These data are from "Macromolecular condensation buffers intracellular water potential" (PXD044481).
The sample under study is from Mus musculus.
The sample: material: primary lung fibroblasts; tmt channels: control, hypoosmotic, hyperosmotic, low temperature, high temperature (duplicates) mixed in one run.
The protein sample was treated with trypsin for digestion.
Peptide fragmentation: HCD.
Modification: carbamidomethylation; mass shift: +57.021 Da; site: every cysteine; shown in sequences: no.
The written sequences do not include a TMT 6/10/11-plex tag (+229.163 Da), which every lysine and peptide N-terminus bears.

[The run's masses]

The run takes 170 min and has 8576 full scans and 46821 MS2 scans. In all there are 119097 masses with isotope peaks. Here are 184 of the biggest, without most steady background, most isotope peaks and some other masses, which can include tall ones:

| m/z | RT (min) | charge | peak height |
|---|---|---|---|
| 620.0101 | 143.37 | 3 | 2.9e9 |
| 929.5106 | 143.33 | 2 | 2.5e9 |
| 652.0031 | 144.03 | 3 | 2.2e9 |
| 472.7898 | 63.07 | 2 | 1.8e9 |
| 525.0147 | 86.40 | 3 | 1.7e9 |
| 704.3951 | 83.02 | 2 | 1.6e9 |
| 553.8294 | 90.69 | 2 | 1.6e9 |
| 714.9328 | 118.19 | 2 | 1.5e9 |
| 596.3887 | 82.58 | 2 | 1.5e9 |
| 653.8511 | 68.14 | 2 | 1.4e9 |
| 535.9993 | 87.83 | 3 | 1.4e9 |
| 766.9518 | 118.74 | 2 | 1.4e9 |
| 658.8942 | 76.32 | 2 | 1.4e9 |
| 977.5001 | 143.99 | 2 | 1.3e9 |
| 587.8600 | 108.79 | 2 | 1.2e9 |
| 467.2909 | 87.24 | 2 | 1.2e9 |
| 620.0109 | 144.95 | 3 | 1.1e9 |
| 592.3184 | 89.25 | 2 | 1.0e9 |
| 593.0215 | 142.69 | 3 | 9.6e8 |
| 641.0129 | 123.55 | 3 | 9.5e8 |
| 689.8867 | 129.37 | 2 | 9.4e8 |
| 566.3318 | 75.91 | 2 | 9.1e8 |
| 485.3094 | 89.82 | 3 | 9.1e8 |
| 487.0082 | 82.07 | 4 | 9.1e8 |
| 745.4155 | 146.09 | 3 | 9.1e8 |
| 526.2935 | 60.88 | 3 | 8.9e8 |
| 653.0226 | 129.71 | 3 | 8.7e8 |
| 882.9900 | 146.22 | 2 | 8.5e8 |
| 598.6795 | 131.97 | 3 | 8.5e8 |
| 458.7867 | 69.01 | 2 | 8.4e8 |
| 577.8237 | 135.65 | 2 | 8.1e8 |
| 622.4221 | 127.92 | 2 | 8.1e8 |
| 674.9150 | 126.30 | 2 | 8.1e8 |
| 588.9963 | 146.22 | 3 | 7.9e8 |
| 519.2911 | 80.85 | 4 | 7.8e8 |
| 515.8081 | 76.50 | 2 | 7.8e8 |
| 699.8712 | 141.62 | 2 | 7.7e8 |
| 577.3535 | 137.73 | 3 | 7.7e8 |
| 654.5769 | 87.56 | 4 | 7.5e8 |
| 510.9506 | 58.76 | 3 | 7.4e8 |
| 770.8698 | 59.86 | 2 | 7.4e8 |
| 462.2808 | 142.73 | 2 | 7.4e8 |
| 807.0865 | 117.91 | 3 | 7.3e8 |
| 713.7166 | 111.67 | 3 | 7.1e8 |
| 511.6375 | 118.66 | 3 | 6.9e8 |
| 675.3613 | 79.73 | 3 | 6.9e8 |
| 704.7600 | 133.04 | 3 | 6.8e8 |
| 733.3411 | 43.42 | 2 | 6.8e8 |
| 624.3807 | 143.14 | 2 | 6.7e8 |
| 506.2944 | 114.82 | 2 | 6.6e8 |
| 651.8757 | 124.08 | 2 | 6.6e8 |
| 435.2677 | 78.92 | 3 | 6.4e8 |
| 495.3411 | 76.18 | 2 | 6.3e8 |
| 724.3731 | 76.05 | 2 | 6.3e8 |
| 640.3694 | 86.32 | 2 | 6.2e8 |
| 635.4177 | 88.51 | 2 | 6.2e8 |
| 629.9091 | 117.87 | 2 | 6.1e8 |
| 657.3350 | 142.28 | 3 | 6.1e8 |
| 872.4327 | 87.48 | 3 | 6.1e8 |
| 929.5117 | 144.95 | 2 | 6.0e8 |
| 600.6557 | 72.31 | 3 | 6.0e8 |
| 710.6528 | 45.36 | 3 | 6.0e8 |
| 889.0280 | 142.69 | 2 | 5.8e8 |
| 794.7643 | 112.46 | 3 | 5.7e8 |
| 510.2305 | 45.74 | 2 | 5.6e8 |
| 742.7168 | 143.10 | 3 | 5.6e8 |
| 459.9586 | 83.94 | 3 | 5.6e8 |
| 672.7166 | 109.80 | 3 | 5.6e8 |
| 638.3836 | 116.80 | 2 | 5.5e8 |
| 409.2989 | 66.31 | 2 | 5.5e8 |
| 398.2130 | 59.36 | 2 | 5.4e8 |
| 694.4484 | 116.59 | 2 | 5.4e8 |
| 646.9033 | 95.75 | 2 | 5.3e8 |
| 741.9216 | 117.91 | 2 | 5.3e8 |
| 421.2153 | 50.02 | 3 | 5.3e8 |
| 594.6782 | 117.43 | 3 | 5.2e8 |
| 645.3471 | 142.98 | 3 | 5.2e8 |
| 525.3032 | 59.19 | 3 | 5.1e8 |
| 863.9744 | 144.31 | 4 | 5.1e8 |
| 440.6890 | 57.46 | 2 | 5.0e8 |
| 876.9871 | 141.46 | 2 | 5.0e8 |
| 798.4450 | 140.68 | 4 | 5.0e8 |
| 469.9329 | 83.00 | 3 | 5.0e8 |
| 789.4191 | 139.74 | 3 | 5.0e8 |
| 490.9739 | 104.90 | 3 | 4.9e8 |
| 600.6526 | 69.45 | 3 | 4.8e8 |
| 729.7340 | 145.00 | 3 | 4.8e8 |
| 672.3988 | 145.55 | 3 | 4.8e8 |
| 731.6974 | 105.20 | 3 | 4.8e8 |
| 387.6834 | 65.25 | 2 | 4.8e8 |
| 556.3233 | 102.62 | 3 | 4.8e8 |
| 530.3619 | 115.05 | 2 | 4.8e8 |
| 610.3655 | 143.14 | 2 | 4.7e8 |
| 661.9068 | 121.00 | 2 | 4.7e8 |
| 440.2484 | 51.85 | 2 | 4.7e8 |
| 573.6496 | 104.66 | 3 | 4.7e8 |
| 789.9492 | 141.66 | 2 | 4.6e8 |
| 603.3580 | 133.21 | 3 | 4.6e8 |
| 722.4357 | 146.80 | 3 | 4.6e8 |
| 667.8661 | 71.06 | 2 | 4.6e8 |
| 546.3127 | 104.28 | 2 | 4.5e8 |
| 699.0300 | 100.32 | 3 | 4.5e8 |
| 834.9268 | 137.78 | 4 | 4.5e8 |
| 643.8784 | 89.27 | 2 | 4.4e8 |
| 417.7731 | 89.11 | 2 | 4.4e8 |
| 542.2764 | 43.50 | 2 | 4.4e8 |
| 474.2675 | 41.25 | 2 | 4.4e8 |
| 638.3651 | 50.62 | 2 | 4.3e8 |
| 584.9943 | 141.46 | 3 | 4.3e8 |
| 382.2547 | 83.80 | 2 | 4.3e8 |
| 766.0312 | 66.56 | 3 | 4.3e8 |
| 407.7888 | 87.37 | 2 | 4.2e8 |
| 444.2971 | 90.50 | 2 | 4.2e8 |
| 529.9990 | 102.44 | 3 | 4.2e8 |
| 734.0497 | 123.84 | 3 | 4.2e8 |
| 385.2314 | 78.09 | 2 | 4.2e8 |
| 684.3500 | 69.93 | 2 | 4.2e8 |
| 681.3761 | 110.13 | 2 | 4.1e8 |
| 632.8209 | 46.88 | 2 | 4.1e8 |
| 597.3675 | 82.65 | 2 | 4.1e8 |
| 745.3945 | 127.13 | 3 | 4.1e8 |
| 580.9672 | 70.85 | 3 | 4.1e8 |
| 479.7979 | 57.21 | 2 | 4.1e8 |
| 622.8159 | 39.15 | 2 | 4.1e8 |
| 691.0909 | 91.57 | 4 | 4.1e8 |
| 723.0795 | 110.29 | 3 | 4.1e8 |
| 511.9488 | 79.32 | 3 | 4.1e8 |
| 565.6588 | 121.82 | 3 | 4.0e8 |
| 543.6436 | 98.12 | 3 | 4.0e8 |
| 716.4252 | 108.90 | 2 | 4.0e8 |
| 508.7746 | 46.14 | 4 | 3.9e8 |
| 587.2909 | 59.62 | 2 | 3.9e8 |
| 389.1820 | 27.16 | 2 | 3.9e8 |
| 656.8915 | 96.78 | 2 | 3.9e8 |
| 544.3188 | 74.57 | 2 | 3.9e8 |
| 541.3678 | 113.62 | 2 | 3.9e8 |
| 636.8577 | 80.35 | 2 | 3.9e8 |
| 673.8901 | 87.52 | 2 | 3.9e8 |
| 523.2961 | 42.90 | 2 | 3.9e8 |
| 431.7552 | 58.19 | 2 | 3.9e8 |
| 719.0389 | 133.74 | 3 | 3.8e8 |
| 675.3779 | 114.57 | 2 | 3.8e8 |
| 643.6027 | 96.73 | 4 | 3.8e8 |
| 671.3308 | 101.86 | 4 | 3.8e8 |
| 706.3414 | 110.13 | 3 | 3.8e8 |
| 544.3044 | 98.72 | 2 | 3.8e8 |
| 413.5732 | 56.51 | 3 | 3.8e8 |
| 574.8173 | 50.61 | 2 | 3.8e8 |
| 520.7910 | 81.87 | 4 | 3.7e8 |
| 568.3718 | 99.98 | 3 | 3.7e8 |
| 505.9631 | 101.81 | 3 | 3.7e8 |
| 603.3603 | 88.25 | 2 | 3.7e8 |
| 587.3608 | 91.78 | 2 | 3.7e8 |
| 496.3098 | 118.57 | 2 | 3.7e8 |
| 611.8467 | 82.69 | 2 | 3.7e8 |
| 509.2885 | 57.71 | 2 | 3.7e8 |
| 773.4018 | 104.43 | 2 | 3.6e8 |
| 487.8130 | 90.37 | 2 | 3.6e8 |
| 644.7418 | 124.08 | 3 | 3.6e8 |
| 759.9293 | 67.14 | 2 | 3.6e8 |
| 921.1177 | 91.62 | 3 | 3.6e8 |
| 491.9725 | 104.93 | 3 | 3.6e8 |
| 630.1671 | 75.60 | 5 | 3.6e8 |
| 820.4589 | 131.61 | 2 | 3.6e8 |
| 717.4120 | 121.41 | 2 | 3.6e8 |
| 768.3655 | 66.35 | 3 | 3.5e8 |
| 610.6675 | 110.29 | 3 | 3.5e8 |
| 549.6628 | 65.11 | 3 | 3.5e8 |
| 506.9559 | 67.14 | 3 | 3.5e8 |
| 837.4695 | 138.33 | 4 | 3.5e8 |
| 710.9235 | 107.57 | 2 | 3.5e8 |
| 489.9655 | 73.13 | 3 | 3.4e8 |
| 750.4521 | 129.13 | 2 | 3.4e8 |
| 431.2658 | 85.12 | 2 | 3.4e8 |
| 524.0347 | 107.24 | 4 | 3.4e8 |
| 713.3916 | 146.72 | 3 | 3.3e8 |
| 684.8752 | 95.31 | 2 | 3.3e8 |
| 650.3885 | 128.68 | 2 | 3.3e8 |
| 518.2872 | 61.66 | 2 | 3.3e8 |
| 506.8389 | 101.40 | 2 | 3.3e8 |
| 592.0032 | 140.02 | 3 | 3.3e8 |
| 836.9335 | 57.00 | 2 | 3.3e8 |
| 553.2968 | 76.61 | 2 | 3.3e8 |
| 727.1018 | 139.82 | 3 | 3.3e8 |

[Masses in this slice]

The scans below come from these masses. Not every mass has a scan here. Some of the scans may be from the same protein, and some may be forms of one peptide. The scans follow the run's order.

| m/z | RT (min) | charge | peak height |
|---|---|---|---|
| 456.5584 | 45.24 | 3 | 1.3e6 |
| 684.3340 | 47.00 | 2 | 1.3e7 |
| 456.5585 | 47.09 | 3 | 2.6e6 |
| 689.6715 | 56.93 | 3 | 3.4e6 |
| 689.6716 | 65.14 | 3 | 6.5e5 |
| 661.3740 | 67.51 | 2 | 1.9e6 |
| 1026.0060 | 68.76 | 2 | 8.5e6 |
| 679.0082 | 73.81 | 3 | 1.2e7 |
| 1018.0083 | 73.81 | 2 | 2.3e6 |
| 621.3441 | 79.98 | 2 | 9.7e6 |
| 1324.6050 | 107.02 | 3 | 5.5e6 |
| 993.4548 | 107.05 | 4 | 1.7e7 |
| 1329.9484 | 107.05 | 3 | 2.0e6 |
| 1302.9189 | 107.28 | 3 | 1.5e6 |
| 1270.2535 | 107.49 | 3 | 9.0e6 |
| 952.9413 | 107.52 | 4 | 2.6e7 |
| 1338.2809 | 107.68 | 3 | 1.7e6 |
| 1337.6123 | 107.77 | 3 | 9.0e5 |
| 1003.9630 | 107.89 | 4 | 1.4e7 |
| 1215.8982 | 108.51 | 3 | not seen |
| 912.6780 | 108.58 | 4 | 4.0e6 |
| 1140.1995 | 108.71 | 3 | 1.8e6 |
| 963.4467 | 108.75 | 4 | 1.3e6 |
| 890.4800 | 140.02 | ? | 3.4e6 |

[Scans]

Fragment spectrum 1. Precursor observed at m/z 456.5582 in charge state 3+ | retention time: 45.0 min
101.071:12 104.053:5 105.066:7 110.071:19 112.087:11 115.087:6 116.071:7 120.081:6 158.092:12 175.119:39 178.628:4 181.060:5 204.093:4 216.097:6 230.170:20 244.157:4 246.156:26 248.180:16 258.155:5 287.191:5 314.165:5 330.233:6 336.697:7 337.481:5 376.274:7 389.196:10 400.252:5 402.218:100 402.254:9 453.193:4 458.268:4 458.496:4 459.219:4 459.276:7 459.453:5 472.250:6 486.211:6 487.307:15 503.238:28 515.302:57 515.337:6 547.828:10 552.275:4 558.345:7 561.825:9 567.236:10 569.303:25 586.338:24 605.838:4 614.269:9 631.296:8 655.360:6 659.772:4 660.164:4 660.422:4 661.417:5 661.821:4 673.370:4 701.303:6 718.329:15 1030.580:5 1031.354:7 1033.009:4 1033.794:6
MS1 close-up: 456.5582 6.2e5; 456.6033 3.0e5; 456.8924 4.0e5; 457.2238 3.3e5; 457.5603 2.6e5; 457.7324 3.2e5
Fragment annotation:
mz,ion
175.119,y1
453.193,y3
567.236,y4
287.191,b1
402.218,b2
515.302,b3
586.338,b4
673.370,b5
158.092,y1-NH3
389.196,y3-CH4SO
503.238,y4-CH4SO
631.296,y5-CH4SO
718.329,y6-CH4SO
655.360,b5-H2O
487.307,a3
558.345,a4
101.071,Q immonium
104.053,M immonium
112.087,R-NH3 immonium
230.170,cleaved tag
Proposed peptide: GDIASQNM(ox)MR, tentative; alternatively GDIASQNMM(ox)R, tentative
The peaks do not settle the modification site.
Protein: Collagen alpha-1(XII) chain (Col12a1, Q60847)

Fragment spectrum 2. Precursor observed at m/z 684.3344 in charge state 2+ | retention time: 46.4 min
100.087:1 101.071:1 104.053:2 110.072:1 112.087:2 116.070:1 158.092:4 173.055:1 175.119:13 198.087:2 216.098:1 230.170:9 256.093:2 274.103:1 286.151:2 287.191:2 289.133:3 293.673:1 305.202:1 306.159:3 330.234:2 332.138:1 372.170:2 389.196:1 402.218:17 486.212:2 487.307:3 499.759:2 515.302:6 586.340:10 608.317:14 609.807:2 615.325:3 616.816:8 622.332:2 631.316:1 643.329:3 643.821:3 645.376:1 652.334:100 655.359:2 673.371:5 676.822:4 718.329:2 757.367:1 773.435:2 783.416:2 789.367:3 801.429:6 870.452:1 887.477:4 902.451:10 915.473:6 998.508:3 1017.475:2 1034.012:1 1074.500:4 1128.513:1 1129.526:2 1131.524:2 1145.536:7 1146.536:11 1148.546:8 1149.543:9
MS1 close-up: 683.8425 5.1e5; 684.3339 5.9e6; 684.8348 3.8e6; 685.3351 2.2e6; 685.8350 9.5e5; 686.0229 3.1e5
Fragment annotation:
mz,ion
175.119,y1
306.159,y2
287.191,b1
402.218,b2
515.302,b3
586.340,b4
673.371,b5
801.429,b6
915.473,b7
158.092,y1-NH3
289.133,y2-NH3
389.196,y3-CH4SO
718.329,y6-CH4SO
789.367,y7-CH4SO
902.451,y8-CH4SO
1017.475,y9-CH4SO
655.359,b5-H2O
783.416,b6-H2O
998.508,b8-CH4SO
487.307,a3
645.376,a5
773.435,a6
887.477,a7
652.334,precursor-CH4SO++
101.071,Q immonium
104.053,M immonium
112.087,R-NH3 immonium
230.170,cleaved tag
Proposed peptide: GDIASQNM(ox)MR, confident
Protein: Collagen alpha-1(XII) chain (Col12a1, Q60847)

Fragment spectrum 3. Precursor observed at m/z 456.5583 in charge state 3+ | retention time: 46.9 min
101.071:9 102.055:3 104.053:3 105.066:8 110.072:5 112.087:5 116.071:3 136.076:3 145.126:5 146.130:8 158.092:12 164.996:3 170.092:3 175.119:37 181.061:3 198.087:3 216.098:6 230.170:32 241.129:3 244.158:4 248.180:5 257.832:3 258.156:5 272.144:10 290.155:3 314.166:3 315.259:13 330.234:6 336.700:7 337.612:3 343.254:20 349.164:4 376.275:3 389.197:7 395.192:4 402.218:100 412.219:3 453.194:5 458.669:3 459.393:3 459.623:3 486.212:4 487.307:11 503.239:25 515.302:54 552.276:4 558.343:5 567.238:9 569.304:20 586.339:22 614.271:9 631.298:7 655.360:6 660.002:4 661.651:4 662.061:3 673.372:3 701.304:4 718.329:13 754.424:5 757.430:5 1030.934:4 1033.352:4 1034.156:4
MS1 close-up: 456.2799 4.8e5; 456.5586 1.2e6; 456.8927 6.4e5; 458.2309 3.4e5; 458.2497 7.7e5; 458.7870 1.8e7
Same neutral mass as scan 2, at another charge and at about the same time. The peaks in common include scan 2's b2, b3, b4, b5 and y1.
Fragment annotation:
mz,ion
175.119,y1
453.194,y3
567.238,y4
402.218,b2
515.302,b3
586.339,b4
673.372,b5
158.092,y1-NH3
389.197,y3-CH4SO
503.239,y4-CH4SO
631.298,y5-CH4SO
718.329,y6-CH4SO
655.360,b5-H2O
487.307,a3
558.343,a4
198.087,int(SQ-H2O)
216.098,int(SQ)
101.071,Q immonium
104.053,M immonium
112.087,R-NH3 immonium
230.170,cleaved tag
Proposed peptide: GDIASQNM(ox)MR, leaning; alternatively GDIASQNMM(ox)R, doubtful
The peaks do not settle the modification site.
Protein: Collagen alpha-1(XII) chain (Col12a1, Q60847)

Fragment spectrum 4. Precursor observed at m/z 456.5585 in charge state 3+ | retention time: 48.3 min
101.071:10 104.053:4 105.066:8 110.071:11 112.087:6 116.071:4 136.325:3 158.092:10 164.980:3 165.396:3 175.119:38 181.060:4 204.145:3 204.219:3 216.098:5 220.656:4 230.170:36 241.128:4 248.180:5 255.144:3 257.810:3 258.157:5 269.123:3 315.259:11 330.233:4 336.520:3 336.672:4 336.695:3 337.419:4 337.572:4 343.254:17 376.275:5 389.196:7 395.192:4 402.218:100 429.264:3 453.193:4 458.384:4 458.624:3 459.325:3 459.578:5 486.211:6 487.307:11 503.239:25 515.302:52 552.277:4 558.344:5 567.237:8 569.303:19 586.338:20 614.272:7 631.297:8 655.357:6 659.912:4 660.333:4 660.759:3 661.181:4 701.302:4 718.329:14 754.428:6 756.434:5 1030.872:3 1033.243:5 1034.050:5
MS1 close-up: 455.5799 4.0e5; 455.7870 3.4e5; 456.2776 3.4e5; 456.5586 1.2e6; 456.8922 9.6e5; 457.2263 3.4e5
Same neutral mass as scan 2, at another charge, but 2 min later. Shared peaks include scan 2's b2, b3, b4 and y1.
Fragment annotation:
mz,ion
175.119,y1
453.193,y3
567.237,y4
402.218,b2
515.302,b3
586.338,b4
158.092,y1-NH3
389.196,y3-CH4SO
503.239,y4-CH4SO
631.297,y5-CH4SO
718.329,y6-CH4SO
655.357,b5-H2O
487.307,a3
558.344,a4
216.098,int(SQ)
101.071,Q immonium
104.053,M immonium
112.087,R-NH3 immonium
230.170,cleaved tag
Proposed peptide: GDIASQNM(ox)MR, leaning; alternatively GDIASQNMM(ox)R, doubtful
The peaks do not settle the modification site.
Protein: Collagen alpha-1(XII) chain (Col12a1, Q60847)

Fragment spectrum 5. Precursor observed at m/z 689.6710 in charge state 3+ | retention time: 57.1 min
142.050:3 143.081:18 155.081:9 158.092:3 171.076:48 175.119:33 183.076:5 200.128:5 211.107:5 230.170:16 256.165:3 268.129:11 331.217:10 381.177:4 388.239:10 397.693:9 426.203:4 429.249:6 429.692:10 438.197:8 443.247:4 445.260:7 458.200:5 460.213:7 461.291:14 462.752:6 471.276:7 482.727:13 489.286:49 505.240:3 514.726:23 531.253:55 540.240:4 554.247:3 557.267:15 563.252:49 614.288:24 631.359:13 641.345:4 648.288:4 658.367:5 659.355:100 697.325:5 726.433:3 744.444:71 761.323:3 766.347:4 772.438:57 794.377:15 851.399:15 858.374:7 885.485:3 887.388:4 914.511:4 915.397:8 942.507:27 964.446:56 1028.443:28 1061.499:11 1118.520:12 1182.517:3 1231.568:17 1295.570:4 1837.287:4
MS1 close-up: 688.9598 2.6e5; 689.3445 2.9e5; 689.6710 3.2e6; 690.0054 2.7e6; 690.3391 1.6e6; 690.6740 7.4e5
Fragment annotation:
mz,ion
175.119,y1
460.213,y4
557.267,y5
614.288,y6
761.323,y7
858.374,y8
429.692,y8++
915.397,y9
458.200,y9++
1028.443,y10
514.726,y10++
563.252,y11++
1182.517,y12
1295.570,y13
648.288,y13++
331.217,b1
388.239,b2
489.286,b3
659.355,b5
772.438,b6
885.485,b7
942.507,b8
158.092,y1-NH3
540.240,y5-NH3
697.325,y7-CH4SO
794.377,y8-CH4SO
397.693,y8-CH4SO++
851.399,y9-CH4SO
426.203,y9-CH4SO++
964.446,y10-CH4SO
482.727,y10-CH4SO++
1061.499,y11-CH4SO
531.253,y11-CH4SO++
554.247,y11-H2O++
1118.520,y12-CH4SO
1231.568,y13-CH4SO
471.276,b3-H2O
641.345,b5-H2O
461.291,a3
631.359,a5
744.444,a6
914.511,a8
143.081,int(P(ox)G-CO)
155.081,int(GP)
171.076,int(P(ox)G)
211.107,int(PP(ox))
268.129,int(P(ox)GP)
381.177,int(P(ox)GPP(ox))
438.197,int(P(ox)GPP(ox)G)
230.170,cleaved tag
Proposed peptide: TGTP(ox)GLP(ox)GPP(ox)GPM(ox)GPP(ox)GDR, leaning
Protein: Collagen alpha-1(XII) chain (Col12a1, Q60847), if the peptide is right

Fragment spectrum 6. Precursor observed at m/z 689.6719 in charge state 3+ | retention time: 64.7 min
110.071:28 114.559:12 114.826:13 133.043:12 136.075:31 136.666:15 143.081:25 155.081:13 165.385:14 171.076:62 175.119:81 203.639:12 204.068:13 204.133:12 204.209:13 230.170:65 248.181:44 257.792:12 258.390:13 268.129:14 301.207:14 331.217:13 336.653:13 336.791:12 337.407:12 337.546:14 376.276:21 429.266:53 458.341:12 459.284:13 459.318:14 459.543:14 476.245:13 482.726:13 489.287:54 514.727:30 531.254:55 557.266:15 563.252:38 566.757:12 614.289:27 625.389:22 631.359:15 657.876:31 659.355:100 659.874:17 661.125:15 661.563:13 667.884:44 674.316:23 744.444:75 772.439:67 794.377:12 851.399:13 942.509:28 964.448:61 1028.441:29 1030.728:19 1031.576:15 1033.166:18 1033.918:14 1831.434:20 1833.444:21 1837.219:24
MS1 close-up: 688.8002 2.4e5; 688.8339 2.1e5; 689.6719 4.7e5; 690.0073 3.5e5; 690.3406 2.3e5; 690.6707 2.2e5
Fragment annotation:
mz,ion
175.119,y1
557.266,y5
614.289,y6
1028.441,y10
514.727,y10++
563.252,y11++
331.217,b1
489.287,b3
659.355,b5
772.439,b6
942.509,b8
794.377,y8-CH4SO
851.399,y9-CH4SO
964.448,y10-CH4SO
482.726,y10-CH4SO++
531.254,y11-CH4SO++
631.359,a5
744.444,a6
268.129,int(P(ox)GP)
230.170,cleaved tag
Proposed peptide: TGTP(ox)GLP(ox)GPP(ox)GPM(ox)GPP(ox)GDR, tentative; alternatively TGTP(ox)GLP(ox)GPP(ox)GP(ox)MGPP(ox)GDR, doubtful
The peaks do not settle the modification site.
Protein: Collagen alpha-1(XII) chain (Col12a1, Q60847), if the peptide is right

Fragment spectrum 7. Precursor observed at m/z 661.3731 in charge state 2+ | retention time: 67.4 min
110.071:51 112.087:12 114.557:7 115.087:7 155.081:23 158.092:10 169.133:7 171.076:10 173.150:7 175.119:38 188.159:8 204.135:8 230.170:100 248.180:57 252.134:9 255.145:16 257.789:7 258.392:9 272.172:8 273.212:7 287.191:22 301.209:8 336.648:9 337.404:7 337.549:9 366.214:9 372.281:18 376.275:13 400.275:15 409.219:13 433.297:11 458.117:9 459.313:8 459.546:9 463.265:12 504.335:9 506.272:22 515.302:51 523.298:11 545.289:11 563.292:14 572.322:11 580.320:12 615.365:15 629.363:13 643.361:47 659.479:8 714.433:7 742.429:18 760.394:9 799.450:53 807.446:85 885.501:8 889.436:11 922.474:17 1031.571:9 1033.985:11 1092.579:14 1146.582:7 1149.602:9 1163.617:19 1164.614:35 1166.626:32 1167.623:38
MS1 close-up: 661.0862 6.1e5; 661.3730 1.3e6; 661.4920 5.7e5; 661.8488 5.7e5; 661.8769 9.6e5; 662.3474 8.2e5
Fragment annotation:
mz,ion
175.119,y1
272.172,y2
523.298,y5
580.320,y6
807.446,y9
922.474,y10
287.191,b1
400.275,b2
515.302,b3
572.322,b4
643.361,b5
742.429,b6
799.450,b7
158.092,y1-NH3
255.145,y2-NH3
409.219,y4-NH3
506.272,y5-NH3
563.292,y6-NH3
372.281,a2
615.365,a5
714.433,a6
155.081,int(GP)
252.134,int(GPP)
112.087,R-NH3 immonium
230.170,cleaved tag
Proposed peptide: GIN(deam)GAVGPPGPR, confident
Protein: Collagen alpha-1(XII) chain (Col12a1, Q60847)

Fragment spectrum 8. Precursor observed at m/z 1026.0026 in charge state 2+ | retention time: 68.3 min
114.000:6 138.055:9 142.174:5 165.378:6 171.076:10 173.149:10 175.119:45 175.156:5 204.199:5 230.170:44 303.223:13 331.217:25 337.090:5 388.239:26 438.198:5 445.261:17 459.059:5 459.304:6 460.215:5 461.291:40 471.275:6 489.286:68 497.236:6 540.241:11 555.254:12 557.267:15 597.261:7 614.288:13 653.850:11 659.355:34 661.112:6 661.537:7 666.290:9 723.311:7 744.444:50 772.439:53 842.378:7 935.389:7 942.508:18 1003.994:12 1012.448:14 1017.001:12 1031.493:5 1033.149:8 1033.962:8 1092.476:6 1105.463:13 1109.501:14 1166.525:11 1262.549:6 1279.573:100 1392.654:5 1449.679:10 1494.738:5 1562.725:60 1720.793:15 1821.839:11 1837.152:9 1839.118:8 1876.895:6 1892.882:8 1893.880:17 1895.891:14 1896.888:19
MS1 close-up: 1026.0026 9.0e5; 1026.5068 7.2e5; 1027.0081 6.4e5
Fragment annotation:
mz,ion
175.119,y1
460.215,y4
557.267,y5
614.288,y6
842.378,y8
1012.448,y10
1109.501,y11
555.254,y11++
1166.525,y12
1279.573,y13
1392.654,y14
1449.679,y15
1562.725,y16
1720.793,y18
331.217,b1
388.239,b2
489.286,b3
659.355,b5
772.439,b6
942.508,b8
1494.738,b14
1876.895,b18
540.241,y5-NH3
597.261,y6-NH3
1092.476,y11-NH3
1262.549,y13-NH3
471.275,b3-H2O
303.223,a1
461.291,a3
744.444,a6
1017.001,precursor-H2O++
171.076,int(P(ox)G)
438.198,int(P(ox)GPP(ox)G)
230.170,cleaved tag
Proposed peptide: TGTP(ox)GLP(ox)GPP(ox)GPMGPP(ox)GDR, leaning
Protein: Collagen alpha-1(XII) chain (Col12a1, Q60847), if the peptide is right

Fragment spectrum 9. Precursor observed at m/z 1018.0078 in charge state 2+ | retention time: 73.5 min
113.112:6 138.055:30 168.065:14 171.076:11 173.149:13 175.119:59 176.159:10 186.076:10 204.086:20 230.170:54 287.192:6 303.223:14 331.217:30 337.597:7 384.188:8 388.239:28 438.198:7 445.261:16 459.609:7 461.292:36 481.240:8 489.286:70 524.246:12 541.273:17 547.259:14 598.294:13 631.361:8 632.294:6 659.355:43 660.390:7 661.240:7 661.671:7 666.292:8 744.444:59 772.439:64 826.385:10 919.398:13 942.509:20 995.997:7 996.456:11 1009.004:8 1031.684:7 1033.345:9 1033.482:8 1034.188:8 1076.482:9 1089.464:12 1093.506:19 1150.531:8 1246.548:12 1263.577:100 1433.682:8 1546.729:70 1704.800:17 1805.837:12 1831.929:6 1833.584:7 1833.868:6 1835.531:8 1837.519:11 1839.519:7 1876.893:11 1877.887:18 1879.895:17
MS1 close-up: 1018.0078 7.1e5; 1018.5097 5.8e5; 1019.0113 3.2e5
Fragment annotation:
mz,ion
175.119,y1
541.273,y5
598.294,y6
826.385,y8
996.456,y10
1093.506,y11
547.259,y11++
1150.531,y12
1263.577,y13
632.294,y13++
1433.682,y15
1546.729,y16
1704.800,y18
331.217,b1
388.239,b2
489.286,b3
659.355,b5
772.439,b6
942.509,b8
524.246,y5-NH3
1076.482,y11-NH3
1246.548,y13-NH3
303.223,a1
461.292,a3
631.361,a5
744.444,a6
1009.004,precursor-H2O++
171.076,int(P(ox)G)
438.198,int(P(ox)GPP(ox)G)
230.170,cleaved tag
Proposed peptide: TGTP(ox)GLP(ox)GPP(ox)GPMGPPGDR, leaning
Protein: Collagen alpha-1(XII) chain (Col12a1, Q60847), if the peptide is right

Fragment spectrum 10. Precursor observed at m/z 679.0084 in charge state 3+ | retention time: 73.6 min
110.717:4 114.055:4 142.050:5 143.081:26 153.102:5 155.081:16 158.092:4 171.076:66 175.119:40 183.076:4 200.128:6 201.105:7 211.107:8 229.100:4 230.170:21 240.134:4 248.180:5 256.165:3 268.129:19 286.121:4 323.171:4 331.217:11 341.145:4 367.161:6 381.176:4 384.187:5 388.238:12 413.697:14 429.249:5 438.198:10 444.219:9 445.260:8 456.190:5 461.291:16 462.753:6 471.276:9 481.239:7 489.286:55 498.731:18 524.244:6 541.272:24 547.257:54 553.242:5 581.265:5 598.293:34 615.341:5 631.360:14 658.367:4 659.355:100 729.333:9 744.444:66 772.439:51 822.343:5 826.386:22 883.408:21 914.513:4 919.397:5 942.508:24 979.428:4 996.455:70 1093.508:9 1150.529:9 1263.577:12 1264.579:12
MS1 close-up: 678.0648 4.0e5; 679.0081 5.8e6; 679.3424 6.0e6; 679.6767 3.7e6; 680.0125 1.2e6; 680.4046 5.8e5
Fragment annotation:
mz,ion
175.119,y1
444.219,y4
541.272,y5
598.293,y6
729.333,y7
826.386,y8
413.697,y8++
883.408,y9
996.455,y10
498.731,y10++
1093.508,y11
547.257,y11++
1150.529,y12
1263.577,y13
331.217,b1
388.238,b2
489.286,b3
659.355,b5
772.439,b6
942.508,b8
158.092,y1-NH3
524.244,y5-NH3
581.265,y6-NH3
979.428,y10-NH3
471.276,b3-H2O
461.291,a3
631.360,a5
744.444,a6
914.513,a8
143.081,int(P(ox)G-CO)
155.081,int(GP)
171.076,int(P(ox)G)
201.105,int(PM-CO)
211.107,int(PP(ox))
229.100,int(PM)
268.129,int(P(ox)GP)
286.121,int(GPM)
367.161,int(PPGD)
381.176,int(P(ox)GPP(ox))
438.198,int(P(ox)GPP(ox)G)
456.190,int(P(ox)GPMG)
553.242,int(PP(ox)GPMG)
230.170,cleaved tag
1264.579,y13 13C
Proposed peptide: TGTP(ox)GLP(ox)GPP(ox)GPMGPPGDR, leaning
Protein: Collagen alpha-1(XII) chain (Col12a1, Q60847), if the peptide is right

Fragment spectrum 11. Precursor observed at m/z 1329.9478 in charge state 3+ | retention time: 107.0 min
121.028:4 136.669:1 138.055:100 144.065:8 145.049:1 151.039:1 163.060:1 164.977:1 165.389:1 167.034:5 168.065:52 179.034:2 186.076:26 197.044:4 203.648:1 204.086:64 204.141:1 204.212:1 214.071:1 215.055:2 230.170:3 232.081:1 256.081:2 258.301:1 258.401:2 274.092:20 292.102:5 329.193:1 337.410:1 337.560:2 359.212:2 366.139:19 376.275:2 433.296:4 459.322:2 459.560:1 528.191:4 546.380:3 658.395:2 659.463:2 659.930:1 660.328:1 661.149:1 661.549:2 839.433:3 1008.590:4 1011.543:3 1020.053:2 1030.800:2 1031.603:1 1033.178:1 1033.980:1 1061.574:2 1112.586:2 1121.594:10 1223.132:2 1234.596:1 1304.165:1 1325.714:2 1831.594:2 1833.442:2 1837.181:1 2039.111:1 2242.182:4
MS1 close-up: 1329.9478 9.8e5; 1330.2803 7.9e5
Fragment annotation:
mz,ion
376.275,y1
433.296,y2
546.380,y3
659.463,y4
1008.590,y7
1325.714,y10
359.212,b1
138.055,HexNAc fragment oxonium
144.065,HexNAc fragment oxonium
168.065,HexNAc-2H2O oxonium
186.076,HexNAc-H2O oxonium
204.086,HexNAc oxonium
366.139,HexHexNAc oxonium
528.191,Hex2HexNAc oxonium
1020.053,Y0++
1121.594,Y1++
1223.132,Y2++
1304.165,Y3++
2039.111,Y0
2242.182,Y1
230.170,cleaved tag
Proposed peptide: EAGNITTDGYEILGK, glycosylated (about 1947 Da of glycan, composition uncertain), taking the precursor as the M+2 isotope peak, fairly confident
Protein: Collagen alpha-1(XII) chain (Col12a1, Q60847)

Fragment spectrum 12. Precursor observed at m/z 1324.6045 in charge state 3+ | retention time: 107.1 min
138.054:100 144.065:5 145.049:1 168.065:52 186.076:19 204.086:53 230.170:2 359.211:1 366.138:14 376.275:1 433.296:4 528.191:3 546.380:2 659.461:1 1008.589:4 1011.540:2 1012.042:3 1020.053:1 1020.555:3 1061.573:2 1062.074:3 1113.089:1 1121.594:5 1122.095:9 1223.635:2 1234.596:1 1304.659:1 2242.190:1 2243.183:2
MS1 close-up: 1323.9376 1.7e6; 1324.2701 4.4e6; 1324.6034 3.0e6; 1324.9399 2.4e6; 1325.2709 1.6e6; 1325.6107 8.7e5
Fragment annotation:
mz,ion
376.275,y1
433.296,y2
546.380,y3
659.461,y4
1008.589,y7
359.211,b1
138.054,HexNAc fragment oxonium
144.065,HexNAc fragment oxonium
168.065,HexNAc-2H2O oxonium
186.076,HexNAc-H2O oxonium
204.086,HexNAc oxonium
366.138,HexHexNAc oxonium
528.191,Hex2HexNAc oxonium
1020.053,Y0++
1121.594,Y1++
2242.190,Y1
230.170,cleaved tag
1020.555,Y0++ 13C
1122.095,Y1++ 13C
2243.183,Y1 13C
Proposed peptide: EAGNITTDGYEILGK with an N-glycan of about 1931 Da, composition not settled, taking the precursor as the M+2 isotope peak, fairly confident
Protein: Collagen alpha-1(XII) chain (Col12a1, Q60847)

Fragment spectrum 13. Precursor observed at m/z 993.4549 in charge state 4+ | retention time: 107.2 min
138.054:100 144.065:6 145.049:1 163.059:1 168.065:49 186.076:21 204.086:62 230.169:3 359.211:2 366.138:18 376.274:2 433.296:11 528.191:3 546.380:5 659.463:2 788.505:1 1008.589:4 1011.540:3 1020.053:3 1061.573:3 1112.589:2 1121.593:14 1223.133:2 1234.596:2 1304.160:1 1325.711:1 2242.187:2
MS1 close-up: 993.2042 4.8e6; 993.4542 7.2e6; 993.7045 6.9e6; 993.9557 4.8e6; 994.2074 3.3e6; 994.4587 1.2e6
Fragment annotation:
mz,ion
376.274,y1
433.296,y2
546.380,y3
659.463,y4
788.505,y5
1008.589,y7
1325.711,y10
359.211,b1
138.054,HexNAc fragment oxonium
144.065,HexNAc fragment oxonium
168.065,HexNAc-2H2O oxonium
186.076,HexNAc-H2O oxonium
204.086,HexNAc oxonium
366.138,HexHexNAc oxonium
528.191,Hex2HexNAc oxonium
1020.053,Y0++
1121.593,Y1++
1223.133,Y2++
1304.160,Y3++
2242.187,Y1
230.169,cleaved tag
Proposed peptide: EAGNITTDGYEILGK carrying about 1931 Da of N-glycan of unsettled composition, taking the precursor as the M+1 isotope peak, fairly confident
Protein: Collagen alpha-1(XII) chain (Col12a1, Q60847)

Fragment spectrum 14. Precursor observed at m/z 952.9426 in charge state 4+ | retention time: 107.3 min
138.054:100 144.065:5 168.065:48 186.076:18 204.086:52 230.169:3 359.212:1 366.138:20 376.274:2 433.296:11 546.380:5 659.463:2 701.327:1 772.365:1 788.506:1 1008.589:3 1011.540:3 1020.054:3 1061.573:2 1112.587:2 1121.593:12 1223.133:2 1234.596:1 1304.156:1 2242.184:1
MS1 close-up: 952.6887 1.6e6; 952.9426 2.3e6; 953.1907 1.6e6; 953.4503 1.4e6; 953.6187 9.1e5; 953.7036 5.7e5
Fragment annotation:
mz,ion
376.274,y1
433.296,y2
546.380,y3
659.463,y4
788.506,y5
1008.589,y7
359.212,b1
138.054,HexNAc fragment oxonium
144.065,HexNAc fragment oxonium
168.065,HexNAc-2H2O oxonium
186.076,HexNAc-H2O oxonium
204.086,HexNAc oxonium
366.138,HexHexNAc oxonium
1020.054,Y0++
1121.593,Y1++
1223.133,Y2++
1304.156,Y3++
2242.184,Y1
230.169,cleaved tag
Proposed peptide: EAGNITTDGYEILGK, glycosylated (about 1769 Da of glycan, composition uncertain), taking the precursor as the M+1 isotope peak, fairly confident
Protein: Collagen alpha-1(XII) chain (Col12a1, Q60847)

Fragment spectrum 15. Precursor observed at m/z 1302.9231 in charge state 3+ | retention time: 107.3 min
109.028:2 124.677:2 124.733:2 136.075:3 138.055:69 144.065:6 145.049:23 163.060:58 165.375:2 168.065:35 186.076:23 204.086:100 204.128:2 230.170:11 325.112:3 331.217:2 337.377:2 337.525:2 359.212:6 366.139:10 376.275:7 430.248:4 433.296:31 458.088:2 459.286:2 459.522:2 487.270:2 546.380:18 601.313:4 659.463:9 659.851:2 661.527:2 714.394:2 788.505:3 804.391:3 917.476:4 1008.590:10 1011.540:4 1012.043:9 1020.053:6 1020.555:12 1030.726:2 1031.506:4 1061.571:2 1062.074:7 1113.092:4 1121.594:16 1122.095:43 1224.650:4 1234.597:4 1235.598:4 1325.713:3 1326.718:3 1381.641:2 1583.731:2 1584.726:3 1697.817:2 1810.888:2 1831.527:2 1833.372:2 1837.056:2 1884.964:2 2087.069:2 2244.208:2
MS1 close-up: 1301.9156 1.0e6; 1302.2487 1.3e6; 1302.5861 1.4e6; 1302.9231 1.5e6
Fragment annotation:
mz,ion
376.275,y1
433.296,y2
546.380,y3
659.463,y4
788.505,y5
1008.590,y7
1325.713,y10
359.212,b1
430.248,b2
487.270,b3
601.313,b4
714.394,b5
331.217,a1
138.055,HexNAc fragment oxonium
144.065,HexNAc fragment oxonium
168.065,HexNAc-2H2O oxonium
186.076,HexNAc-H2O oxonium
204.086,HexNAc oxonium
366.139,HexHexNAc oxonium
1020.053,Y0++
1121.594,Y1++
136.075,Y immonium
230.170,cleaved tag
1020.555,Y0++ 13C
1326.718,y10 13C
Proposed peptide: EAGNITTDGYEILGK plus an N-glycan near 1867 Da; its composition is open, taking the precursor as the M+1 isotope peak, fairly confident
Protein: Collagen alpha-1(XII) chain (Col12a1, Q60847)

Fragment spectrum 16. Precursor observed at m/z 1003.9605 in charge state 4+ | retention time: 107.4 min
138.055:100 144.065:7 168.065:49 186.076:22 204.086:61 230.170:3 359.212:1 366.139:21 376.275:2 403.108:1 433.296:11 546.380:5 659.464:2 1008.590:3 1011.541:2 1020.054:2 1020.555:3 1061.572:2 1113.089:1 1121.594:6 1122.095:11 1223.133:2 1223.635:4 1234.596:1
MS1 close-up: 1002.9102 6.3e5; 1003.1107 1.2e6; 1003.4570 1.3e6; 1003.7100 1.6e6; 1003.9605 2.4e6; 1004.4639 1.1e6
Fragment annotation:
mz,ion
376.275,y1
433.296,y2
546.380,y3
659.464,y4
1008.590,y7
359.212,b1
138.055,HexNAc fragment oxonium
144.065,HexNAc fragment oxonium
168.065,HexNAc-2H2O oxonium
186.076,HexNAc-H2O oxonium
204.086,HexNAc oxonium
366.139,HexHexNAc oxonium
1020.054,Y0++
1121.594,Y1++
1223.133,Y2++
230.170,cleaved tag
1020.555,Y0++ 13C
1122.095,Y1++ 13C
1223.635,Y2++ 13C
Proposed peptide: EAGNITTDGYEILGK carrying about 1972 Da of N-glycan of unsettled composition, taking the precursor as the M+2 isotope peak, fairly confident
Protein: Collagen alpha-1(XII) chain (Col12a1, Q60847)

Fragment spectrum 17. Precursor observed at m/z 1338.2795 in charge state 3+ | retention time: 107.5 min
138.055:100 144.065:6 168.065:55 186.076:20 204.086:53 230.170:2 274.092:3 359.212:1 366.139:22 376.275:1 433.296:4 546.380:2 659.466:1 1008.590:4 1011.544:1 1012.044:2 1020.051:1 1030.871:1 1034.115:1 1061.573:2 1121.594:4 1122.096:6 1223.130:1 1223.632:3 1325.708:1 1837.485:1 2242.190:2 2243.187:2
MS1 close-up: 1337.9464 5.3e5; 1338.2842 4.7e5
Fragment annotation:
mz,ion
376.275,y1
433.296,y2
546.380,y3
659.466,y4
1008.590,y7
1325.708,y10
359.212,b1
138.055,HexNAc fragment oxonium
144.065,HexNAc fragment oxonium
168.065,HexNAc-2H2O oxonium
186.076,HexNAc-H2O oxonium
204.086,HexNAc oxonium
366.139,HexHexNAc oxonium
1020.051,Y0++
1121.594,Y1++
1223.130,Y2++
2242.190,Y1
230.170,cleaved tag
1122.096,Y1++ 13C
2243.187,Y1 13C
Proposed peptide: EAGNITTDGYEILGK with an N-glycan of about 1972 Da, composition not settled, taking the precursor as the M+2 isotope peak, fairly confident
Protein: Collagen alpha-1(XII) chain (Col12a1, Q60847)

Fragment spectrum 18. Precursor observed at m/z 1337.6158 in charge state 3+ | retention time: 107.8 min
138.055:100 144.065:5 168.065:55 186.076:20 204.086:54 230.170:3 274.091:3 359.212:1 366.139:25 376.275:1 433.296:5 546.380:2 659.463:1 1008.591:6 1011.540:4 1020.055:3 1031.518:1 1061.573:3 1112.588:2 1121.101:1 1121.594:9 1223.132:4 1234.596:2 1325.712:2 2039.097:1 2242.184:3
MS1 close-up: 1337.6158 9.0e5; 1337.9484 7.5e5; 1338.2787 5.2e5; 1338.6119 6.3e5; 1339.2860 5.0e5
Fragment annotation:
mz,ion
376.275,y1
433.296,y2
546.380,y3
659.463,y4
1008.591,y7
1325.712,y10
359.212,b1
1031.518,b8
138.055,HexNAc fragment oxonium
144.065,HexNAc fragment oxonium
168.065,HexNAc-2H2O oxonium
186.076,HexNAc-H2O oxonium
204.086,HexNAc oxonium
366.139,HexHexNAc oxonium
1020.055,Y0++
1121.594,Y1++
1223.132,Y2++
2039.097,Y0
2242.184,Y1
230.170,cleaved tag
Proposed peptide: EAGNITTDGYEILGK with an N-glycan of about 1972 Da, composition not settled, fairly confident
Protein: Collagen alpha-1(XII) chain (Col12a1, Q60847)

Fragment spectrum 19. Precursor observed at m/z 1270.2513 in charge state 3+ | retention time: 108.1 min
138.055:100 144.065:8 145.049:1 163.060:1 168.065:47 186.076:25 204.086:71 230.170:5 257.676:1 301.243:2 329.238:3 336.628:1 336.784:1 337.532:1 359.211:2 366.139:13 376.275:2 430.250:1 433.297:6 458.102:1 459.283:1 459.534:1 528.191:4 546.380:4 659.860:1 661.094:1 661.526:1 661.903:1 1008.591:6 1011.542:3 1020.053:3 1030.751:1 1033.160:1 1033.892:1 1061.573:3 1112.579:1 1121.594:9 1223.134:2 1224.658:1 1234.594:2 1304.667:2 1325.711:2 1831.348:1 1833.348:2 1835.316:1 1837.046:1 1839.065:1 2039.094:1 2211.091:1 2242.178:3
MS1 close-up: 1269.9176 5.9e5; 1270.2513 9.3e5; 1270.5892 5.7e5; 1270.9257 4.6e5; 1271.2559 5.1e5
Fragment annotation:
mz,ion
376.275,y1
433.297,y2
546.380,y3
1008.591,y7
1224.658,y9
1325.711,y10
359.211,b1
430.250,b2
138.055,HexNAc fragment oxonium
144.065,HexNAc fragment oxonium
168.065,HexNAc-2H2O oxonium
186.076,HexNAc-H2O oxonium
204.086,HexNAc oxonium
366.139,HexHexNAc oxonium
528.191,Hex2HexNAc oxonium
1020.053,Y0++
1121.594,Y1++
1223.134,Y2++
2039.094,Y0
2242.178,Y1
230.170,cleaved tag
Proposed peptide: EAGNITTDGYEILGK plus an N-glycan near 1769 Da; its composition is open, taking the precursor as the M+1 isotope peak, fairly confident
Protein: Collagen alpha-1(XII) chain (Col12a1, Q60847)

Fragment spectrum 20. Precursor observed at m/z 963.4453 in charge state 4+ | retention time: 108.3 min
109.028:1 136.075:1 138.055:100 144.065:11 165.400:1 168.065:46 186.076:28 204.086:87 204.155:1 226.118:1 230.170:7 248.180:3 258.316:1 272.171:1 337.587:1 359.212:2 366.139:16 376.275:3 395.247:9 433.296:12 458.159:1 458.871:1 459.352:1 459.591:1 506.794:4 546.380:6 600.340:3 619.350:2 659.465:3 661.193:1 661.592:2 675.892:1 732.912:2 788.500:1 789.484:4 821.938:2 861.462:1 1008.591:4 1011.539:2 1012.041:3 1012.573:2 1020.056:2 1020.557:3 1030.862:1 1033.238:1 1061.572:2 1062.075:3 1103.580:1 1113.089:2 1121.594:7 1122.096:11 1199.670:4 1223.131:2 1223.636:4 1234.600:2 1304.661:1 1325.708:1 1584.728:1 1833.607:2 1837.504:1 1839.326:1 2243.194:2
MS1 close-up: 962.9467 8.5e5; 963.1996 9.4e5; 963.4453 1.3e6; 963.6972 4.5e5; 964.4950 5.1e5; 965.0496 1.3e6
Fragment annotation:
mz,ion
376.275,y1
433.296,y2
546.380,y3
659.465,y4
788.500,y5
1008.591,y7
1325.708,y10
359.212,b1
138.055,HexNAc fragment oxonium
144.065,HexNAc fragment oxonium
168.065,HexNAc-2H2O oxonium
186.076,HexNAc-H2O oxonium
204.086,HexNAc oxonium
366.139,HexHexNAc oxonium
1020.056,Y0++
1121.594,Y1++
1223.131,Y2++
136.075,Y immonium
230.170,cleaved tag
1020.557,Y0++ 13C
1122.096,Y1++ 13C
1223.636,Y2++ 13C
Proposed peptide: EAGNITTDGYEILGK plus an N-glycan near 1810 Da; its composition is open, taking the precursor as the M+2 isotope peak, fairly confident
Protein: Collagen alpha-1(XII) chain (Col12a1, Q60847)

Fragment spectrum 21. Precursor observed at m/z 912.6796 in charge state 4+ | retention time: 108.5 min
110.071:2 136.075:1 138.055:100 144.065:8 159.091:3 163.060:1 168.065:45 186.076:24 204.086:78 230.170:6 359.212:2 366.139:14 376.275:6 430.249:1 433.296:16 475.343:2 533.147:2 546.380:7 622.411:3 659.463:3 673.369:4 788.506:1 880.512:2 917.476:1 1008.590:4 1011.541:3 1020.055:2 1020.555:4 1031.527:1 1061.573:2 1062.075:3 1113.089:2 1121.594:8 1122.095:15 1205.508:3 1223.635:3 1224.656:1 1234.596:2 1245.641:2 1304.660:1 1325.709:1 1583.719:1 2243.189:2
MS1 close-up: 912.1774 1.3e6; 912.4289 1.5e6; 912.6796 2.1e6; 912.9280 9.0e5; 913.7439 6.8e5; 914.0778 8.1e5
Fragment annotation:
mz,ion
376.275,y1
433.296,y2
546.380,y3
659.463,y4
788.506,y5
1008.590,y7
1224.656,y9
1325.709,y10
359.212,b1
430.249,b2
1031.527,b8
138.055,HexNAc fragment oxonium
144.065,HexNAc fragment oxonium
168.065,HexNAc-2H2O oxonium
186.076,HexNAc-H2O oxonium
204.086,HexNAc oxonium
366.139,HexHexNAc oxonium
1020.055,Y0++
1121.594,Y1++
136.075,Y immonium
230.170,cleaved tag
1020.555,Y0++ 13C
1122.095,Y1++ 13C
Proposed peptide: EAGNITTDGYEILGK with an N-glycan of about 1607 Da, composition not settled, taking the precursor as the M+2 isotope peak, fairly confident
Protein: Collagen alpha-1(XII) chain (Col12a1, Q60847)

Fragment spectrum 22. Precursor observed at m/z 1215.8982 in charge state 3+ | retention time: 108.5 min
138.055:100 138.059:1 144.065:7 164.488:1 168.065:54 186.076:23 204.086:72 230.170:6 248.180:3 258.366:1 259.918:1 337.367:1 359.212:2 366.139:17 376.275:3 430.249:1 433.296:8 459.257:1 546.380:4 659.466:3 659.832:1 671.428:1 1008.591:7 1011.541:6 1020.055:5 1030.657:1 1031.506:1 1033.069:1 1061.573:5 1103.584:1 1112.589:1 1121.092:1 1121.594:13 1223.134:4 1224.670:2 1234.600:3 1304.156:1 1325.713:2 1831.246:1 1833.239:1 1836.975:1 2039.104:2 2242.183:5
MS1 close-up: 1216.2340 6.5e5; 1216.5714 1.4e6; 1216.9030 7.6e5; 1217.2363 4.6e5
Fragment annotation:
mz,ion
376.275,y1
433.296,y2
546.380,y3
659.466,y4
1008.591,y7
1224.670,y9
1325.713,y10
359.212,b1
430.249,b2
138.055,HexNAc fragment oxonium
144.065,HexNAc fragment oxonium
168.065,HexNAc-2H2O oxonium
186.076,HexNAc-H2O oxonium
204.086,HexNAc oxonium
366.139,HexHexNAc oxonium
1020.055,Y0++
1121.594,Y1++
1223.134,Y2++
1304.156,Y3++
2039.104,Y0
2242.183,Y1
230.170,cleaved tag
Proposed peptide: EAGNITTDGYEILGK with an N-glycan of about 1607 Da, composition not settled, fairly confident
Protein: Collagen alpha-1(XII) chain (Col12a1, Q60847)

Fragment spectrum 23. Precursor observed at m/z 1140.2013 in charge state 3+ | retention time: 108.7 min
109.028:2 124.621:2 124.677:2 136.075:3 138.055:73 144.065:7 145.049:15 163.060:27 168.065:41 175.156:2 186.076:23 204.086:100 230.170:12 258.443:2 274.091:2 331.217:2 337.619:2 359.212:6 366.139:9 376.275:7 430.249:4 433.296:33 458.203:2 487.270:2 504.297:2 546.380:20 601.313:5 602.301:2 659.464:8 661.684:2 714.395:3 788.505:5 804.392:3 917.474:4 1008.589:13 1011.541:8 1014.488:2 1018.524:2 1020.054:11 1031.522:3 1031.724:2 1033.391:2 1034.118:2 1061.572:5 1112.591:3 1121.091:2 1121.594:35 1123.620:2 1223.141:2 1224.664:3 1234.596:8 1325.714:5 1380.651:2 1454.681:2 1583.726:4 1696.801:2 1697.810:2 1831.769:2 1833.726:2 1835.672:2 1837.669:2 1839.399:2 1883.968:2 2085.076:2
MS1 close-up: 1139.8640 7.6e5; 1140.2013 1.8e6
Fragment annotation:
mz,ion
376.275,y1
433.296,y2
546.380,y3
659.464,y4
788.505,y5
1008.589,y7
1123.620,y8
1224.664,y9
1325.714,y10
359.212,b1
430.249,b2
487.270,b3
601.313,b4
714.395,b5
1031.522,b8
1380.651,b11
1014.488,b8-NH3
331.217,a1
138.055,HexNAc fragment oxonium
144.065,HexNAc fragment oxonium
168.065,HexNAc-2H2O oxonium
186.076,HexNAc-H2O oxonium
204.086,HexNAc oxonium
366.139,HexHexNAc oxonium
1020.054,Y0++
1121.594,Y1++
1223.141,Y2++
136.075,Y immonium
230.170,cleaved tag
Proposed peptide: EAGNITTDGYEILGK, glycosylated (about 1378 Da of glycan, composition uncertain), taking the precursor as the M+1 isotope peak, fairly confident
Protein: Collagen alpha-1(XII) chain (Col12a1, Q60847)

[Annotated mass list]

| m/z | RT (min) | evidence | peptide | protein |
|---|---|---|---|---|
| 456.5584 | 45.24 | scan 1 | GDIASQNM(ox)MR (site uncertain) | Col12a1 |
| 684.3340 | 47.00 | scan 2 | GDIASQNM(ox)MR | Col12a1 |
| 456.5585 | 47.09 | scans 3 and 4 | GDIASQNM(ox)MR (site uncertain) | Col12a1 |
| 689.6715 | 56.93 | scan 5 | TGTP(ox)GLP(ox)GPP(ox)GPM(ox)GPP(ox)GDR (uncertain) | Col12a1, if the peptide is right |
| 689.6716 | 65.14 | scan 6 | TGTP(ox)GLP(ox)GPP(ox)GPM(ox)GPP(ox)GDR (uncertain) | Col12a1, if the peptide is right |
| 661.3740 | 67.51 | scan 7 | GIN(deam)GAVGPPGPR | Col12a1 |
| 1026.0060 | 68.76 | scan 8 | TGTP(ox)GLP(ox)GPP(ox)GPMGPP(ox)GDR (uncertain) | Col12a1, if the peptide is right |
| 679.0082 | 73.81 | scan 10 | TGTP(ox)GLP(ox)GPP(ox)GPMGPPGDR (uncertain) | Col12a1, if the peptide is right |
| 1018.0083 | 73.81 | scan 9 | TGTP(ox)GLP(ox)GPP(ox)GPMGPPGDR (uncertain) | Col12a1, if the peptide is right |
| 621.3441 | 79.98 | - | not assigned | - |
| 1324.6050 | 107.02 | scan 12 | EAGNITTDGYEILGK, glycosylated (about 1931 Da of glycan, composition uncertain), taking the precursor as the M+2 isotope peak | Col12a1 |
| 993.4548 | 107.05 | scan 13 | EAGNITTDGYEILGK plus an N-glycan near 1931 Da; its composition is open, taking the precursor as the M+1 isotope peak | Col12a1 |
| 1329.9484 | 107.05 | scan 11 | EAGNITTDGYEILGK, glycosylated (about 1947 Da of glycan, composition uncertain), taking the precursor as the M+2 isotope peak | Col12a1 |
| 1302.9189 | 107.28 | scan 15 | EAGNITTDGYEILGK plus an N-glycan near 1867 Da; its composition is open, taking the precursor as the M+1 isotope peak | Col12a1 |
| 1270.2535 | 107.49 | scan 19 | EAGNITTDGYEILGK carrying about 1769 Da of N-glycan of unsettled composition, taking the precursor as the M+1 isotope peak | Col12a1 |
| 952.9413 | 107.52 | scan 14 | EAGNITTDGYEILGK with an N-glycan of about 1769 Da, composition not settled, taking the precursor as the M+1 isotope peak | Col12a1 |
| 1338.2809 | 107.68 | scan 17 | EAGNITTDGYEILGK, glycosylated (about 1972 Da of glycan, composition uncertain), taking the precursor as the M+2 isotope peak | Col12a1 |
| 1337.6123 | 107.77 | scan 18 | EAGNITTDGYEILGK carrying about 1972 Da of N-glycan of unsettled composition | Col12a1 |
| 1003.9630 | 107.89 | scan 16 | EAGNITTDGYEILGK plus an N-glycan near 1972 Da; its composition is open, taking the precursor as the M+2 isotope peak | Col12a1 |
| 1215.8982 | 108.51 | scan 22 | EAGNITTDGYEILGK with an N-glycan of about 1607 Da, composition not settled | Col12a1 |
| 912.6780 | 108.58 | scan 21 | EAGNITTDGYEILGK carrying about 1607 Da of N-glycan of unsettled composition, taking the precursor as the M+2 isotope peak | Col12a1 |
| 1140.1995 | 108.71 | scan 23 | EAGNITTDGYEILGK plus an N-glycan near 1378 Da; its composition is open, taking the precursor as the M+1 isotope peak | Col12a1 |
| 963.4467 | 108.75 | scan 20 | EAGNITTDGYEILGK plus an N-glycan near 1810 Da; its composition is open, taking the precursor as the M+2 isotope peak | Col12a1 |
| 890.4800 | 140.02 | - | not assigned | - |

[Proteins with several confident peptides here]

- Scans 1, 2, 3, 4, 7, 11, 12, 13, 14, 15, 16, 17, 18, 19, 20, 21, 22 and 23: 3 peptides of Collagen alpha-1(XII) chain (Col12a1, Q60847). These scans cover residues 2678-2692, 2770-2781 and 2898-2907 of its 3120 residues. Scans 5, 6, 8, 9 and 10 may belong here too.